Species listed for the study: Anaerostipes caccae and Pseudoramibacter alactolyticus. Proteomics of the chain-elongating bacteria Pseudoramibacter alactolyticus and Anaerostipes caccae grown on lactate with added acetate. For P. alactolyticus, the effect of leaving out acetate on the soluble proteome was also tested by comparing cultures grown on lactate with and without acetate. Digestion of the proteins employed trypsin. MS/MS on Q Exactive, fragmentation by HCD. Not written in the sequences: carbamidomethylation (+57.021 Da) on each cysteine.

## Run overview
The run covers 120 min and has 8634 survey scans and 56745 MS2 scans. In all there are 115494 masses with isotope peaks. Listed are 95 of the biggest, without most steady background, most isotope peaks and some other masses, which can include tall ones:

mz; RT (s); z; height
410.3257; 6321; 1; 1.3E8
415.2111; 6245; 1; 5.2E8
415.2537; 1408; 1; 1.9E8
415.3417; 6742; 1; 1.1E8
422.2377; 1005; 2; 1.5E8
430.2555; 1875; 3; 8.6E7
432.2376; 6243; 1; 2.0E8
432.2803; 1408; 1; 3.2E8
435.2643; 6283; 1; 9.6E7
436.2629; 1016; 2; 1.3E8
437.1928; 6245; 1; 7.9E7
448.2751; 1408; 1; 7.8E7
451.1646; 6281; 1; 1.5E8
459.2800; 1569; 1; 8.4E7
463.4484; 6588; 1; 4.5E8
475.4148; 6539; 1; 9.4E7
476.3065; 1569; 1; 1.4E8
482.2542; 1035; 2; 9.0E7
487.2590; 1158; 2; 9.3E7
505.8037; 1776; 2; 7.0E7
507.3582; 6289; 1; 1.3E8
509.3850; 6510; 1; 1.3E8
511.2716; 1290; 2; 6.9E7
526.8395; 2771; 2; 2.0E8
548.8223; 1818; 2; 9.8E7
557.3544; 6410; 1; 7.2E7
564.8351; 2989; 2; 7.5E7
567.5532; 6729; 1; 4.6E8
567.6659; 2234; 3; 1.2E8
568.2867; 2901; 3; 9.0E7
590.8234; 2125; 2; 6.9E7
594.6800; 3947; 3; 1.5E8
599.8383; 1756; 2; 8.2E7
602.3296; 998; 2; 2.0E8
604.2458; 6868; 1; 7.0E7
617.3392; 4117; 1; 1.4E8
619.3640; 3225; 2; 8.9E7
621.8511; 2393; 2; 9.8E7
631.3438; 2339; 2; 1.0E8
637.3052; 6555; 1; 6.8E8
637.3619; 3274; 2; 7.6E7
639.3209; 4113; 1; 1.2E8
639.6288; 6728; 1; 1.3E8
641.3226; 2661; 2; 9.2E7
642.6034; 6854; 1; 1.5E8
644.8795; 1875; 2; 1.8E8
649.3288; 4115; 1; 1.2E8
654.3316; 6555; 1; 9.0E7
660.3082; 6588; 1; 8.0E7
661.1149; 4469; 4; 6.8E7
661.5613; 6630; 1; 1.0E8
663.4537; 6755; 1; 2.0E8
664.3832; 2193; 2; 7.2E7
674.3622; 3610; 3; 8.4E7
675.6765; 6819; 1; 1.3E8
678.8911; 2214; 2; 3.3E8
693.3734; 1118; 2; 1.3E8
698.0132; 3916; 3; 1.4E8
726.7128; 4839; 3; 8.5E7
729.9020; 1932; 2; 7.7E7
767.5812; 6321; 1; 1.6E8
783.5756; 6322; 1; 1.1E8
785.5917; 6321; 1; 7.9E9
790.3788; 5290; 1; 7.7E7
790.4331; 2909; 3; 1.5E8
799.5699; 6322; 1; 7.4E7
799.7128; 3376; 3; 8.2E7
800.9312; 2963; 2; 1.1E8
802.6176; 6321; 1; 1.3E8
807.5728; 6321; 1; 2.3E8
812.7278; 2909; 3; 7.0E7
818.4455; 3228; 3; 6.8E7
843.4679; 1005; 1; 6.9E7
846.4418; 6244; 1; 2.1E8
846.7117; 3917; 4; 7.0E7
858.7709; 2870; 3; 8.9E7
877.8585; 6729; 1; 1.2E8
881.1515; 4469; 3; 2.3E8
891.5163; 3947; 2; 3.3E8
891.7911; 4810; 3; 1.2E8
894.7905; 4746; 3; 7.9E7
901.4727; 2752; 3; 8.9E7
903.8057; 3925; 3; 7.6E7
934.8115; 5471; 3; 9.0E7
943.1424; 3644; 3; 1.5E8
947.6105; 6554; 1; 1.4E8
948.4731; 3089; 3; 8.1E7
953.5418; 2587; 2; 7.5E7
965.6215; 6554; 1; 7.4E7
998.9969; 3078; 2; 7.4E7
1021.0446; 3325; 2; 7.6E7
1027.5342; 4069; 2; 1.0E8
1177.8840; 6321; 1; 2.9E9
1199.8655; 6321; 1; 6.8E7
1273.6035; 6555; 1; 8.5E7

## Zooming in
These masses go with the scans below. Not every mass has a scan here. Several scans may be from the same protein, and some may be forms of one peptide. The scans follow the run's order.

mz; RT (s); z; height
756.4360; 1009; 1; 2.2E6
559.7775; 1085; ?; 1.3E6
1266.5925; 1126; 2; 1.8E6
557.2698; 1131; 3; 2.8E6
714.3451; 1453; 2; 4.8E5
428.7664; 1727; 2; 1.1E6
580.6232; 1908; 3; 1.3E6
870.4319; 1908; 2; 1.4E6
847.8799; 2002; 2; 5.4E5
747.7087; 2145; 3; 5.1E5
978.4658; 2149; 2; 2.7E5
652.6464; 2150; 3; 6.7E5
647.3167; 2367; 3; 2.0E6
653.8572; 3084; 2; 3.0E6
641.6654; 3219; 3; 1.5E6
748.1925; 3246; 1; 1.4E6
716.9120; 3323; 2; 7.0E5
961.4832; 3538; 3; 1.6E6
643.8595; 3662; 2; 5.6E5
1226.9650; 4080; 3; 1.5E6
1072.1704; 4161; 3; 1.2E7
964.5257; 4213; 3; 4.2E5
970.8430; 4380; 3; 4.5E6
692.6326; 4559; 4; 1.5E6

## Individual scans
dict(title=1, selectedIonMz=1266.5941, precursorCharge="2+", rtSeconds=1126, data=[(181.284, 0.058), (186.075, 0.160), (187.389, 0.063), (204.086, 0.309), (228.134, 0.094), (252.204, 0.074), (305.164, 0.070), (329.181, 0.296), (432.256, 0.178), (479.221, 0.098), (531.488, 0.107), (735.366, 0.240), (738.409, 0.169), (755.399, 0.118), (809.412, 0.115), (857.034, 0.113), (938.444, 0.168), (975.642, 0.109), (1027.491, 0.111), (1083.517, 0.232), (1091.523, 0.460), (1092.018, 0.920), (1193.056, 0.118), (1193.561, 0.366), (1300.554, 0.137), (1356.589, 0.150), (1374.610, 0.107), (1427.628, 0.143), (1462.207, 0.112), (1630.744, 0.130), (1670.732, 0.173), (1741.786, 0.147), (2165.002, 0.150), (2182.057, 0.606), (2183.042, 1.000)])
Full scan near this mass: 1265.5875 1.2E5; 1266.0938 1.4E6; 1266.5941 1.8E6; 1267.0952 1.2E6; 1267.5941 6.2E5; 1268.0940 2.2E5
Annotation: none
Suggested sequence: none found

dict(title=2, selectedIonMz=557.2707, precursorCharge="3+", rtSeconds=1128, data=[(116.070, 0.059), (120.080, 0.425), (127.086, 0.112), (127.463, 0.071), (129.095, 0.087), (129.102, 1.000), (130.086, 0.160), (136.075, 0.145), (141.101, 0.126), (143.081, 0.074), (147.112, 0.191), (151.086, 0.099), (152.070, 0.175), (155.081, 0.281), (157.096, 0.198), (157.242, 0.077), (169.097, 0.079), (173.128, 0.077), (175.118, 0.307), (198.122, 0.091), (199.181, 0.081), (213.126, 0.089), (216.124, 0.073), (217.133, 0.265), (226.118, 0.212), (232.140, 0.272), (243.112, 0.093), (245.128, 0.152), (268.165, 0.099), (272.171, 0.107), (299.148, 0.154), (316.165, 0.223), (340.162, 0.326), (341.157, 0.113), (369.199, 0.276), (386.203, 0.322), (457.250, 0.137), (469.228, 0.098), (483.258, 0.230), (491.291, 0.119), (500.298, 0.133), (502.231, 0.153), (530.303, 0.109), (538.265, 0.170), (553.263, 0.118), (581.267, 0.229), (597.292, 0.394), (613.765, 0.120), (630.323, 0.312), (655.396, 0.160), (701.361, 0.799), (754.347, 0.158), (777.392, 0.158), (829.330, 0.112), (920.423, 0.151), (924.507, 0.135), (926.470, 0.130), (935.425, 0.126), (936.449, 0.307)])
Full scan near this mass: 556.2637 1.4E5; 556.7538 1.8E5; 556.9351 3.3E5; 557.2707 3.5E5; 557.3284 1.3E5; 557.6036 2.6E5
Annotation: none
Suggested sequence: no confident match

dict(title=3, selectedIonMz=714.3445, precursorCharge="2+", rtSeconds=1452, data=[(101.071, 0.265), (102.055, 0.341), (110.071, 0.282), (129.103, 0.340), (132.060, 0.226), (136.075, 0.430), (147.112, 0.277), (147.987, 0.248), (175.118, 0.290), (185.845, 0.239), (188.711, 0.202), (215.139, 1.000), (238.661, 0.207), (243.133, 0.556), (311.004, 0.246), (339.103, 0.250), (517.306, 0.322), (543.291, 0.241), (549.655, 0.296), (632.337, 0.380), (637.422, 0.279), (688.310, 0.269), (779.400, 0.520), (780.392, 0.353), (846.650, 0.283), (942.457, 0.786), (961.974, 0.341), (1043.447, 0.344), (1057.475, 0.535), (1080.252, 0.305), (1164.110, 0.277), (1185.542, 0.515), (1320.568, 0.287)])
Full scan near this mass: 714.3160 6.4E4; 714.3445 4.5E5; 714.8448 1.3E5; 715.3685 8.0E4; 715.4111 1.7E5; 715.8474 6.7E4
Annotation: y1 175.12; y4 517.31; y5 632.34; y6 779.40; y7 942.46; y8 1057.48; y9 1185.54; b2 243.13; a2 215.14; imm Q 101.07; imm E 102.06; imm Y 136.08
Suggested sequence: LEQDYFDDKVR
Assignment confidence: 99%
Close rivals: -
Source protein: UDP-galactopyranose mutase (glf, E6MFA2)

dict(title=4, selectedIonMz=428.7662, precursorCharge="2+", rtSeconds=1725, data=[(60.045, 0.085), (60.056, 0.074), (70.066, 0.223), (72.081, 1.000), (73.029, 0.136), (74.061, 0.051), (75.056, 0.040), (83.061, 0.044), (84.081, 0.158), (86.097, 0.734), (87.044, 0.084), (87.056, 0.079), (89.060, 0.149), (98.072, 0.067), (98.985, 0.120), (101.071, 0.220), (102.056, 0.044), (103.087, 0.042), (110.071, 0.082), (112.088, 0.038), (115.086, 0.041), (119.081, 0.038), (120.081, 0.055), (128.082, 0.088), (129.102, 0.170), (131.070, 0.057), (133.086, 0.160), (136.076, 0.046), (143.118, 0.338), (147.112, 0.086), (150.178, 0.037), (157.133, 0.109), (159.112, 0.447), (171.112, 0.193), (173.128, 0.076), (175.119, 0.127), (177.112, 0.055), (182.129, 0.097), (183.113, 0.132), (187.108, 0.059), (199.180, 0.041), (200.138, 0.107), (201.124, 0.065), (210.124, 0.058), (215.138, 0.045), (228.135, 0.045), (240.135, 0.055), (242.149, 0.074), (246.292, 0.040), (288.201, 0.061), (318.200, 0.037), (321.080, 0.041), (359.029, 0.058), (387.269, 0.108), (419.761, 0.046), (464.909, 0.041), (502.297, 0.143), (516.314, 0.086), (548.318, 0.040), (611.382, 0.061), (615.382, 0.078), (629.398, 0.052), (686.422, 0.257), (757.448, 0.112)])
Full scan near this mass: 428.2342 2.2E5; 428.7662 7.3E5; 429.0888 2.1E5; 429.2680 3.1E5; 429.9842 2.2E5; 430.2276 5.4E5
Annotation: y1 175.12; y2 288.20; y3 387.27; y4 502.30; y5 615.38; y6 686.42; y7 757.45; b2 171.11; b3 242.15; a2 143.12; precursor-H2O(2+) 419.76; imm V 72.08; imm L/I 86.10; imm R-NH3 112.09
Suggested sequence: VAAIDVLR
Assignment confidence: 99%
Close rivals: -
Source protein: Large ribosomal subunit protein bL19 (rplS, E6MEP2)

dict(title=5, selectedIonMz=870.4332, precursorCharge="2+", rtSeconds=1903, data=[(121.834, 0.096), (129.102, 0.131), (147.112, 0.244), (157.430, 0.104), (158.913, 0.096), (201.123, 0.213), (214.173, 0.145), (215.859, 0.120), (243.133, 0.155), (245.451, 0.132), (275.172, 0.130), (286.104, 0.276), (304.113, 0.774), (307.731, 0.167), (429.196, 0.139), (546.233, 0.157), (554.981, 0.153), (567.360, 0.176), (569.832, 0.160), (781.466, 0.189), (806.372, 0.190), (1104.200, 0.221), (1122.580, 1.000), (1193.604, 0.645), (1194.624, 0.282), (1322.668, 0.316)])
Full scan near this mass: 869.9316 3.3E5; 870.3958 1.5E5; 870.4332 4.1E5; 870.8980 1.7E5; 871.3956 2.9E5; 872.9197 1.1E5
Annotation: y1 147.11; y5 567.36; y7 781.47; y10 1122.58; y11 1193.60; y12 1322.67; b3 304.11; b5 546.23; y1-H2O 129.10; y2-NH3 201.12; b3-H2O 286.10; internal LE 243.13; internal DLEA 429.20
Suggested sequence: STDLEAPEDVDHLVAK picked at isotope +1
Assignment confidence: 90%
Close rivals: -
Source protein: Radical SAM domain protein (HMP0721_1723, E6MI18)

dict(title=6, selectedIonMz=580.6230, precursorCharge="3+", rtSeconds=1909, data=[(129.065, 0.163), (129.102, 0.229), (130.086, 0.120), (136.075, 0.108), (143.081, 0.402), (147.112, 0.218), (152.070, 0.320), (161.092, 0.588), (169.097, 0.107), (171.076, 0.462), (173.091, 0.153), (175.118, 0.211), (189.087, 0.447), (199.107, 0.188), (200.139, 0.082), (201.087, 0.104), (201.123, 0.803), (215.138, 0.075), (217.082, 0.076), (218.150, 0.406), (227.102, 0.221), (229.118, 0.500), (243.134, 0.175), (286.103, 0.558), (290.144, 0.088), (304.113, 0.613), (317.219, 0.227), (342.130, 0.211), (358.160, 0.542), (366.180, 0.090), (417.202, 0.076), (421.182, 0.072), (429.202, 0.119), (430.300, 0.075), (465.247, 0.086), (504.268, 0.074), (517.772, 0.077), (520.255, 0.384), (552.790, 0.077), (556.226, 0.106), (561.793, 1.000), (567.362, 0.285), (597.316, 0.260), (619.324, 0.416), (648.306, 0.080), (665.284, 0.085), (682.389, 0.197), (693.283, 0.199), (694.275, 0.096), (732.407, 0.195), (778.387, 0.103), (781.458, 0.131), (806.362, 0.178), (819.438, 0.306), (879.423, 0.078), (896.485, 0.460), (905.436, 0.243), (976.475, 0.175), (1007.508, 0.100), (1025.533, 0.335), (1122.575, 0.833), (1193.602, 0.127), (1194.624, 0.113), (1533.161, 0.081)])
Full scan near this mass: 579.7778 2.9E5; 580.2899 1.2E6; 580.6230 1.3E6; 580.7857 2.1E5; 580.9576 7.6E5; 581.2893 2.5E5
Annotation: y1 147.11; y2 218.15; y3 317.22; y4 430.30; y5 567.36; y6 682.39; y7 781.46; y8 896.49; y9 1025.53; y10 1122.58; y10(2+) 561.79; y11 1193.60; y11(2+) 597.32; b2 189.09; b3 304.11; b4 417.20; y1-H2O 129.10; y1-NH3 130.09; y2-H2O 200.14; y2-NH3 201.12; y9-H2O 1007.51; y9-H2O(2+) 504.27; y10-H2O(2+) 552.79; b2-H2O 171.08; b3-H2O 286.10; a2 161.09; internal AP 169.10; internal EA-CO 173.09; internal PE-CO 199.11; internal EA 201.09; internal LE-CO 215.14; internal TD 217.08; internal PE 227.10; internal DL 229.12; internal LE 243.13; internal PED 342.13; internal DLE 358.16; internal DHL 366.18; internal VDHL 465.25; internal PEDVD 556.23; internal PEDVDH 693.28
Suggested sequence: STDLEAPEDVDHLVAK picked at isotope +1
Assignment confidence: 99%
Close rivals: -
Source protein: Radical SAM domain protein (HMP0721_1723, E6MI18)

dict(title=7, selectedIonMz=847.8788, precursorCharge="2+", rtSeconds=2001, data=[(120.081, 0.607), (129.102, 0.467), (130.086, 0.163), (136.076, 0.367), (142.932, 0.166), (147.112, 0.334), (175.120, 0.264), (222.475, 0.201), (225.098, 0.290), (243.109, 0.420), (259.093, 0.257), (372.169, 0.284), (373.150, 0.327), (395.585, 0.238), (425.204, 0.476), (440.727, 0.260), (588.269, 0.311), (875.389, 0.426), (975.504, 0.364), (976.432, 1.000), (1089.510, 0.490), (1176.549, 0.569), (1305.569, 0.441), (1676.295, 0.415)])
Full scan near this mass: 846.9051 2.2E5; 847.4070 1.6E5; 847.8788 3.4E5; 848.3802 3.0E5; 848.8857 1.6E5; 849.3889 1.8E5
Annotation: y1 147.11; y3 425.20; y4 588.27; y7 875.39; y8 976.43; y9 1089.51; y10 1176.55; y11 1305.57; b2 243.11; y1-H2O 129.10; y1-NH3 130.09; b2-H2O 225.10; b3-H2O 372.17; b3-NH3 373.15; imm F 120.08; imm Y 136.08
Suggested sequence: QNFESITSEAYYDK
Assignment confidence: 99%
Close rivals: -
Source protein: Radical SAM domain protein (HMP0721_1723, E6MI18)

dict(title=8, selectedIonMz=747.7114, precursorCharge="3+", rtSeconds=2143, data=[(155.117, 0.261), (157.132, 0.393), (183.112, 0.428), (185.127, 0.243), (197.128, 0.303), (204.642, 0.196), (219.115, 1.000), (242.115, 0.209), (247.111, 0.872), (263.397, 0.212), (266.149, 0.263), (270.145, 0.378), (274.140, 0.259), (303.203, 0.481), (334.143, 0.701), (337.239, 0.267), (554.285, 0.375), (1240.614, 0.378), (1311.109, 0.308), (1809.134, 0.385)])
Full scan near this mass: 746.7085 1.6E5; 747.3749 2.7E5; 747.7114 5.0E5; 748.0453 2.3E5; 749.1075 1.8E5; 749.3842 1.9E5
Annotation: y3 303.20; y11 1240.61; b2 247.11; b3 334.14; b2-CH4SO 183.11; b3-CH4SO 270.15; a2 219.12; internal IA-CO 157.13; internal IA 185.13; internal PLVDE 554.29
Suggested sequence: M[Oxidation]VSPLVDEIAEEHDEVKVGK picked at isotope +1
Assignment confidence: 60%
Close rivals: -
Source protein: Thioredoxin (trxA, E6MII7), if the peptide is right

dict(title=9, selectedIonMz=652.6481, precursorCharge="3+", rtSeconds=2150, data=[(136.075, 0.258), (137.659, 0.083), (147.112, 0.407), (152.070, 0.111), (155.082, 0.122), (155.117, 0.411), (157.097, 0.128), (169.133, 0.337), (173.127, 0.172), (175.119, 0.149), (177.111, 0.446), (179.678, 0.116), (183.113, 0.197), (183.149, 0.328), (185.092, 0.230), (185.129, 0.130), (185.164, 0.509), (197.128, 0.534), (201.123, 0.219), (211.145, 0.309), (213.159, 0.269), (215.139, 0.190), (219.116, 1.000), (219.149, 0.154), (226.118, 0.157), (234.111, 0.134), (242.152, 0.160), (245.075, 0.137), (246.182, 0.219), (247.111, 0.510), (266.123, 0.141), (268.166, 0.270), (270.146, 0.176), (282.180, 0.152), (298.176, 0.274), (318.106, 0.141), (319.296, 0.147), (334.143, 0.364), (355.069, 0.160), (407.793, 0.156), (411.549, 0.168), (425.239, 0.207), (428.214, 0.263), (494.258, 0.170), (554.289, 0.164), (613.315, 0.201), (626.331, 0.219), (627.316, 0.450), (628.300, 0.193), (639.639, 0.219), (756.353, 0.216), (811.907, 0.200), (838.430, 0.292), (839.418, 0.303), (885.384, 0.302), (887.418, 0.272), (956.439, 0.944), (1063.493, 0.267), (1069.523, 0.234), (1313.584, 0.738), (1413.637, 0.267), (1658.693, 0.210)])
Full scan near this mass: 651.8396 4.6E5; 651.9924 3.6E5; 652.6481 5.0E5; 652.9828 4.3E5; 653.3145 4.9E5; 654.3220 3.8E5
Annotation: y1 147.11; y2 246.18; y5 627.32; y6 756.35; y7 885.38; y8 956.44; y9 1069.52; y11 1313.58; y14(2+) 811.91; b2 247.11; b3 334.14; b8 887.42; b2-CH4SO 183.11; b3-CH4SO 270.15; a2 219.12; internal SPL 298.18; internal PLVD 425.24
Suggested sequence: M[Oxidation]VSPLVDEIAEEHDEVK
Assignment confidence: 99%
Close rivals: -
Source protein: Thioredoxin (trxA, E6MII7)

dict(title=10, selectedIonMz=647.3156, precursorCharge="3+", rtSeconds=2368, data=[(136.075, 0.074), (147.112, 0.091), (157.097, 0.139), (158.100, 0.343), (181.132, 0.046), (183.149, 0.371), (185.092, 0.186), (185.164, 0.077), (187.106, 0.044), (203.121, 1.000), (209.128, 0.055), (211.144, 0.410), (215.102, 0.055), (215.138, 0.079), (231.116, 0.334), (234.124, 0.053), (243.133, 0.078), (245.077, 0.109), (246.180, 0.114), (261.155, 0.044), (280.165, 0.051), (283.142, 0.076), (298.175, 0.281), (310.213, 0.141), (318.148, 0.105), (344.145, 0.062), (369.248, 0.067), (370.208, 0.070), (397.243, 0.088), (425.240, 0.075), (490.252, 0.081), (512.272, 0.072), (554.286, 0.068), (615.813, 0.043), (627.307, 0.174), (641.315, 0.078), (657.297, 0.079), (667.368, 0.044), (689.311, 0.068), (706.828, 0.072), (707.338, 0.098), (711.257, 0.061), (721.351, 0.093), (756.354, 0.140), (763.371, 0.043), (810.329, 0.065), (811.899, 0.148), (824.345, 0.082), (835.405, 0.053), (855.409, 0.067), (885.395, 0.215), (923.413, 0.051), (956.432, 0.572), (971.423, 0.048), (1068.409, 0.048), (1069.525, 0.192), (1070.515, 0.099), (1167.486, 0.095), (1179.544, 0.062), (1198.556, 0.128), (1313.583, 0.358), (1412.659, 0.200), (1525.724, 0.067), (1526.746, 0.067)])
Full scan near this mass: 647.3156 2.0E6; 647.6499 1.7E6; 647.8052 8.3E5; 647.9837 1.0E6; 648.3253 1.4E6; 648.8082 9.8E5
Compared with scan 9, the neutral mass is about 16.00 Da lighter. Shared peaks include scan 9's y2, y5, y6, y7, y8, y9, y11 and y14(2+). Moved by the same mass: that scan's b2 to 231.12, b3 to 318.15.
Annotation: y1 147.11; y2 246.18; y4 490.25; y5 627.31; y6 756.35; y7 885.40; y8 956.43; y9 1069.53; y10 1198.56; y11 1313.58; y11(2+) 657.30; y12 1412.66; y12(2+) 706.83; y13 1525.72; y13(2+) 763.37; y14(2+) 811.90; y15(2+) 855.41; b2 231.12; b3 318.15; a2 203.12; precursor-H2O(3+) 641.32; internal SP-CO 157.10; internal PL-CO 183.15; internal SP 185.09; internal VS 187.11; internal PL 211.14; internal VD 215.10; internal EI-CO 215.14; internal EI 243.13; internal DE 245.08; internal SPL-H2O 280.17; internal SPL 298.18; internal PLV 310.21; internal VDE 344.15; internal VSPL 397.24; internal PLVD 425.24; internal PLVDEI 667.37
Suggested sequence: MVSPLVDEIAEEHDEVK
Assignment confidence: 99%
Close rivals: -
Source protein: Thioredoxin (trxA, E6MII7)

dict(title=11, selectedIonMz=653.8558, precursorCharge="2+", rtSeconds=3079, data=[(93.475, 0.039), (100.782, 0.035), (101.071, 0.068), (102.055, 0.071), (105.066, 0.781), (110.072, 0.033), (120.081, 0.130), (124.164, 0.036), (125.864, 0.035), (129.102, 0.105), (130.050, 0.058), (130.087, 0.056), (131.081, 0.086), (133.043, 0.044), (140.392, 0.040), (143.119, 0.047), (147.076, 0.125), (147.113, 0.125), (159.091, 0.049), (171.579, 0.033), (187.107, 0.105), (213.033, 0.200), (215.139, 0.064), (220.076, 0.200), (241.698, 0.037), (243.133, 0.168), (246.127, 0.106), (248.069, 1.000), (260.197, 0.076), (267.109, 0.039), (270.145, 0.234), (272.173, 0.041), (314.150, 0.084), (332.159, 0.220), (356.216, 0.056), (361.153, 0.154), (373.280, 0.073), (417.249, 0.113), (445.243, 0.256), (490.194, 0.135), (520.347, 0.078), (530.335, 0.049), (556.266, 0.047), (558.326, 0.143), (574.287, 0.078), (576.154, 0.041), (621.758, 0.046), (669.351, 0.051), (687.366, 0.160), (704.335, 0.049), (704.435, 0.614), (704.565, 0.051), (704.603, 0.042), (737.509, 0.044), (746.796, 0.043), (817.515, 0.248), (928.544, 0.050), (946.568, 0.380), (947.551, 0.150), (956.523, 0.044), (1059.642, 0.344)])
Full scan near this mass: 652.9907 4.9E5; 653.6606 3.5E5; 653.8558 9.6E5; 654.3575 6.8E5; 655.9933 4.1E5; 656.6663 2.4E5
Annotation: y1 147.11; y2 260.20; y3 373.28; y4 520.35; y6 704.44; y7 817.52; y8 946.57; y9 1059.64; b2 248.07; b3 361.15; b4 490.19; y1-H2O 129.10; y1-NH3 130.09; y8-H2O 928.54; a2 220.08; internal IE-CO 215.14; internal IE 243.13; internal PSF-H2O 314.15; internal PSF 332.16; internal IEL 356.22; internal LPSF 445.24; internal PSFII 558.33; imm E 102.06; imm F 120.08; imm C(cam) 133.04
Suggested sequence: SCIELPSFIIK
Assignment confidence: 99%
Close rivals: -
Source protein: UDP-galactopyranose mutase (glf, E6MFA2)

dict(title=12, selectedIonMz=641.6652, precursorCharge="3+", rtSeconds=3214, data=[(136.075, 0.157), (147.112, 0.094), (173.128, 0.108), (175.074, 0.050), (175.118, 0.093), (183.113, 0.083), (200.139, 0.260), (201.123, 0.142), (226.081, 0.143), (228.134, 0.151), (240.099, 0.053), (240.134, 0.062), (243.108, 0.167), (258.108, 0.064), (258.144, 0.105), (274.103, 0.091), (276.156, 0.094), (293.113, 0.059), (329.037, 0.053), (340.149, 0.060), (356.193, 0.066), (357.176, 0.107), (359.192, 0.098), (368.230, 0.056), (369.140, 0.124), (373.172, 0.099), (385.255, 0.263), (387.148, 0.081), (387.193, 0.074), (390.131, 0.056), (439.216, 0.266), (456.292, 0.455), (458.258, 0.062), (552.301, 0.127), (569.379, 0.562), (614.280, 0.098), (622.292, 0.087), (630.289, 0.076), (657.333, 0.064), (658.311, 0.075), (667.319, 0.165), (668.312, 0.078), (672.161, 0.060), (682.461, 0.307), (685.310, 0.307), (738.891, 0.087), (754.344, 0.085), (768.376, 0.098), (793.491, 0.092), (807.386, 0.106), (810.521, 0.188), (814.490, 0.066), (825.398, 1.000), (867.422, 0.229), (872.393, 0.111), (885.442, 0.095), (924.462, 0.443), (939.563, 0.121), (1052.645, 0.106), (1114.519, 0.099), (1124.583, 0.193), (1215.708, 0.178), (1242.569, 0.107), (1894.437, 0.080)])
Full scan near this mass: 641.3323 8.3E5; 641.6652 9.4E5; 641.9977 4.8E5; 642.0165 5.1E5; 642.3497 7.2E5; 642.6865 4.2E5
Annotation: y1 147.11; y2 276.16; y3 439.22; y4 552.30; y5 667.32; y6 768.38; y7 825.40; y8 924.46; y10 1124.58; b2 228.13; b3 357.18; b5 614.28; b6 685.31; b8 885.44; y2-H2O 258.14; y7-H2O 807.39; b3-NH3 340.15; b8-H2O 867.42; a2 200.14; internal IS-CO 173.13; internal IS-H2O 183.11; internal IS 201.12; internal EQ-H2O 240.10; internal EQ 258.11; internal GTD 274.10; internal YE 293.11; internal EEQ-H2O 369.14; internal VGTD 373.17; internal EEQ 387.15; imm Y 136.08
Suggested sequence: NLEEQAISLVGTDIYEK picked at isotope +1
Assignment confidence: 99%
Close rivals: -
Source protein: UDP-galactopyranose mutase (glf, E6MFA2)

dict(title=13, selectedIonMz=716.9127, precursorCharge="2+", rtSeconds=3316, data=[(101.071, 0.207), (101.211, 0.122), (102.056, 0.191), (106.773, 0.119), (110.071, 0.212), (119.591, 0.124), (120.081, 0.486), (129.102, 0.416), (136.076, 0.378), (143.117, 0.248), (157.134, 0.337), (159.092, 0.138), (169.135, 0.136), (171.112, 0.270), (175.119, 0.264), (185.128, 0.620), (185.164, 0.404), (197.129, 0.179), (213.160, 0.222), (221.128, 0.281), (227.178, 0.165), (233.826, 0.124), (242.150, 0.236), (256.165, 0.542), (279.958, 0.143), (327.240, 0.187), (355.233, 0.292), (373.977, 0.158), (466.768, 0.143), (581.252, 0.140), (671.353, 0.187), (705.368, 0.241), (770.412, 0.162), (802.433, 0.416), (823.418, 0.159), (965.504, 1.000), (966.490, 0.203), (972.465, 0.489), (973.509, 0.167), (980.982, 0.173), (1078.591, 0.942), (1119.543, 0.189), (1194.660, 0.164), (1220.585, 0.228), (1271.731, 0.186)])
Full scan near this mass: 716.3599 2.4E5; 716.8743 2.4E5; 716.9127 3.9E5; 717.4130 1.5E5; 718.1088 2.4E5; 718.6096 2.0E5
Annotation: y1 175.12; y7 802.43; y8 965.50; y9 1078.59; b2 185.13; b3 256.17; b4 355.23; a2 157.13; a4 327.24; internal AAV 242.15; imm E 102.06; imm Y 136.08
Suggested sequence: LAAVLYNLSEALR
Assignment confidence: 99%
Close rivals: -
Source protein: Methionine--tRNA ligase (metG, E6MIK2)

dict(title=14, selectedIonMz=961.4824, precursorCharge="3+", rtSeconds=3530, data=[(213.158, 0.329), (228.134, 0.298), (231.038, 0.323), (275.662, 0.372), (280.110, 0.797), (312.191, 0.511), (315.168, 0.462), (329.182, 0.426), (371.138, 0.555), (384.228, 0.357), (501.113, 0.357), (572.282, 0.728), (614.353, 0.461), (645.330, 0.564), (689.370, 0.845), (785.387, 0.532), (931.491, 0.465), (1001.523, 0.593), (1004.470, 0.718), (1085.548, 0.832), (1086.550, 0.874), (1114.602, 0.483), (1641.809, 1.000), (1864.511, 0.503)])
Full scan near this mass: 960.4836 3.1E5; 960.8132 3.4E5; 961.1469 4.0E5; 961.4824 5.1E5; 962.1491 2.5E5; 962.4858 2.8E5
Annotation: none
Suggested sequence: not identified

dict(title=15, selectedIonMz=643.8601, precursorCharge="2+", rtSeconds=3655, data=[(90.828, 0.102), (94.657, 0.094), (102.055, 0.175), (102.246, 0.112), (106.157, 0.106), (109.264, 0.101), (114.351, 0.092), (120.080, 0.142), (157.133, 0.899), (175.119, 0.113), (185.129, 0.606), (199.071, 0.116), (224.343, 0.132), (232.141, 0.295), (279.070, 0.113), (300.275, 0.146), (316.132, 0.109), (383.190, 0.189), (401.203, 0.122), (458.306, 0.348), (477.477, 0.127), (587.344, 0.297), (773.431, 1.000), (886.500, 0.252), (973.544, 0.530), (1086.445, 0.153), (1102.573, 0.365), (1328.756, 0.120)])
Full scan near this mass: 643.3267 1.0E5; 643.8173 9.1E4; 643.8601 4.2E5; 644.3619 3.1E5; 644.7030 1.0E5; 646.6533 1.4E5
Annotation: y1 175.12; y2 232.14; y4 458.31; y5 587.34; y6 773.43; y7 886.50; y8 973.54; y9 1102.57; b2 185.13; b4 401.20; b4-H2O 383.19; a2 157.13; imm E 102.06
Suggested sequence: ALESIWELIGR
Assignment confidence: 99%
Close rivals: -
Source protein: Methionine--tRNA ligase (metG, E6MIK2)

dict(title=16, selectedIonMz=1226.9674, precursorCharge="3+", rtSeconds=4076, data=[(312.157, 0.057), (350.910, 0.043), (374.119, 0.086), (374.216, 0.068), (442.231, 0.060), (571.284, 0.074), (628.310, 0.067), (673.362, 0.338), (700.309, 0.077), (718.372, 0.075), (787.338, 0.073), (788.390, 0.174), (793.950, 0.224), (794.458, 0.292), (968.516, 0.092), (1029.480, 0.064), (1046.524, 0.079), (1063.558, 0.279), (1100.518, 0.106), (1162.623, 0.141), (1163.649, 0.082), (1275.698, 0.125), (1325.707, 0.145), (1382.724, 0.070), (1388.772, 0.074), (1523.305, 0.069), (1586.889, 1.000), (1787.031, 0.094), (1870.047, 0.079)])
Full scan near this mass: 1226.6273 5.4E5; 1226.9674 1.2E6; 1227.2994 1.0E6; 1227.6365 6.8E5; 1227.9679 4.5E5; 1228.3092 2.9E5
Annotation: y3 374.22; y6 673.36; y7 788.39; y9 1063.56; y10 1162.62; y11 1275.70; y12 1388.77; y14 1586.89; y14(2+) 793.95; y16 1787.03; b4 442.23; b6 700.31; b7 787.34; b9 1029.48; b10 1100.52; y9-NH3 1046.52; y17-CH4SO 1870.05; internal DEE 374.12; y14(2+) iso1 794.46
Suggested sequence: INVDEESELAQQFQIM[Oxidation]SIPTLLVFKDGEIAQR picked at isotope +1
Assignment confidence: 75%
Close rivals: -
Source protein: Thioredoxin (trxA, E6MII7), if the peptide is right

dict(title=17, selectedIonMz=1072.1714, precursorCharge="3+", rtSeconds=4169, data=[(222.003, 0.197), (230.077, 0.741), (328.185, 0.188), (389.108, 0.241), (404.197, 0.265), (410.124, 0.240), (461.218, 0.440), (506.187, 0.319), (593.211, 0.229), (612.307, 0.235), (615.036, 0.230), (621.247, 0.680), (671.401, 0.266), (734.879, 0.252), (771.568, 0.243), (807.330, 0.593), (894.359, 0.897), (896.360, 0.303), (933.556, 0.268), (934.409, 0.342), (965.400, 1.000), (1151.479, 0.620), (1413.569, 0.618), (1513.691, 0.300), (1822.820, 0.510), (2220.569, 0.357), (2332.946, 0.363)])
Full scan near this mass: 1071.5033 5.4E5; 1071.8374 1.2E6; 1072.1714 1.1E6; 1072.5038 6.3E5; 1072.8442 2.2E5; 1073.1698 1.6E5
Annotation: y3 404.20; y4 461.22; y5 621.25; y6 807.33; y7 894.36; y8 965.40; y9 1151.48; y11 1413.57; b2 230.08; b4 506.19; b8 934.41; internal LVD 328.19
Suggested sequence: DNFESEVLQSNKPVLVDFWASWCGPCK picked at isotope +2
Assignment confidence: 85%
Close rivals: -
Source protein: Thioredoxin (trxA, E6MII7)

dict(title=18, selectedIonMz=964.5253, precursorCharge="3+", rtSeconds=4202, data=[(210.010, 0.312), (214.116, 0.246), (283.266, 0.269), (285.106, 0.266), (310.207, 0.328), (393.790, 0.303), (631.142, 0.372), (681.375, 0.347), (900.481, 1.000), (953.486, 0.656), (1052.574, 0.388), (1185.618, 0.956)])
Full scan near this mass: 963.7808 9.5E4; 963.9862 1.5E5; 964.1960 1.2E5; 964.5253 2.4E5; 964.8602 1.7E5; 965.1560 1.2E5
Annotation: y8 900.48; y11 1185.62; b9 953.49; b10 1052.57; b13-H2O(2+) 681.38
Suggested sequence: KVDEIPAEAVLVDGLGVGDIGNIVLNDR picked at isotope +1
Assignment confidence: 60%
Close rivals: -
Source protein: Ribonuclease J (rnj, E6MG81), if the peptide is right

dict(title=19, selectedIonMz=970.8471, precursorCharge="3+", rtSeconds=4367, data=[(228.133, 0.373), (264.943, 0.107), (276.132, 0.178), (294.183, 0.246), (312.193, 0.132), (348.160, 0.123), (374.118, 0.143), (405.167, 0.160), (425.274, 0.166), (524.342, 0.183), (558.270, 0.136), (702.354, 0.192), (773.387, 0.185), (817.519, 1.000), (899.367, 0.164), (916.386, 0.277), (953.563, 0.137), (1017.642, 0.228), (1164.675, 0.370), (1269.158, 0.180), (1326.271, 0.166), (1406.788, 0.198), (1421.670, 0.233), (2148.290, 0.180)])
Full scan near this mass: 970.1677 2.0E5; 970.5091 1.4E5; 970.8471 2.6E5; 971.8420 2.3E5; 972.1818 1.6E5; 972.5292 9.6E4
Annotation: y2 294.18; y7 817.52; y9 1017.64; y10 1164.68; b2 228.13; b8 916.39; b8-NH3 899.37; internal IPT 312.19; internal IM[Oxidation]S 348.16; internal DEE 374.12; internal IPTL 425.27; internal PTLLV 524.34
Suggested sequence: INVDEESELAQQFQIM[Oxidation]SIPTLLVFK picked at isotope +2
Assignment confidence: 85%
Close rivals: -
Source protein: Thioredoxin (trxA, E6MII7)

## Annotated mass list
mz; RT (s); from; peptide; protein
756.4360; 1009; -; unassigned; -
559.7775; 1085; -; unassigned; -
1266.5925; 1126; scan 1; unassigned; -
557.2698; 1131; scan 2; unassigned; -
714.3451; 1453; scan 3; LEQDYFDDKVR; glf
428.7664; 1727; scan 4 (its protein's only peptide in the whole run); VAAIDVLR; rplS (rests on one peptide)
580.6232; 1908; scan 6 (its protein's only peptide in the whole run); STDLEAPEDVDHLVAK picked at isotope +1; Radical SAM domain protein (E6MI18) (rests on one peptide)
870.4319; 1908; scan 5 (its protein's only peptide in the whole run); STDLEAPEDVDHLVAK picked at isotope +1; Radical SAM domain protein (E6MI18) (rests on one peptide)
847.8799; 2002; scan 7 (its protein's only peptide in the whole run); QNFESITSEAYYDK; Radical SAM domain protein (E6MI18) (rests on one peptide)
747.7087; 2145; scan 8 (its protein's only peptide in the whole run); M[Oxidation]VSPLVDEIAEEHDEVKVGK picked at isotope +1 (uncertain); trxA, if the peptide is right (rests on one peptide)
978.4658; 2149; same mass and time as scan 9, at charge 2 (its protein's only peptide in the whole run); M[Oxidation]VSPLVDEIAEEHDEVK; trxA (rests on one peptide)
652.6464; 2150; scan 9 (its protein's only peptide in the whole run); M[Oxidation]VSPLVDEIAEEHDEVK; trxA (rests on one peptide)
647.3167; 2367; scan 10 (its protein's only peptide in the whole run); MVSPLVDEIAEEHDEVK; trxA (rests on one peptide)
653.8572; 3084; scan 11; SCIELPSFIIK; glf
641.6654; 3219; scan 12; NLEEQAISLVGTDIYEK picked at isotope +1; glf
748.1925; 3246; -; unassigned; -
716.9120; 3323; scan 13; LAAVLYNLSEALR; metG
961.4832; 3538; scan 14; unassigned; -
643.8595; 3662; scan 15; ALESIWELIGR; metG
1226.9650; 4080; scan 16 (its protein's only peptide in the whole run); INVDEESELAQQFQIM[Oxidation]SIPTLLVFKDGEIAQR picked at isotope +1 (uncertain); trxA, if the peptide is right (rests on one peptide)
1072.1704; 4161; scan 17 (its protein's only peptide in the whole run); DNFESEVLQSNKPVLVDFWASWCGPCK picked at isotope +2; trxA (rests on one peptide)
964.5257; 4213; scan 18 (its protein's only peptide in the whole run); KVDEIPAEAVLVDGLGVGDIGNIVLNDR picked at isotope +1 (uncertain); rnj, if the peptide is right (rests on one peptide)
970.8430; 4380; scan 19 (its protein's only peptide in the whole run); INVDEESELAQQFQIM[Oxidation]SIPTLLVFK picked at isotope +2; trxA (rests on one peptide)
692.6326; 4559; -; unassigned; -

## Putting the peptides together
- Scans 3, 11 and 12: 3 peptides of UDP-galactopyranose mutase (glf, E6MFA2). These scans cover residues 131-147, 160-170 and 210-220 of its 368 residues.
- Scans 5, 6 and 7: 2 peptides of Radical SAM domain protein (HMP0721_1723, E6MI18). These scans cover residues 253-266 and 409-424 of its 475 residues.
- Scans 9, 10, 17 and 19: 3 peptides of Thioredoxin (trxA, E6MII7). These scans cover residues 9-52 and 56-80 of its 102 residues. Scans 8 and 16 may belong here too.
- Scans 13 and 15: 2 peptides of Methionine--tRNA ligase (metG, E6MIK2). These scans cover residues 484-494 and 517-529 of its 724 residues.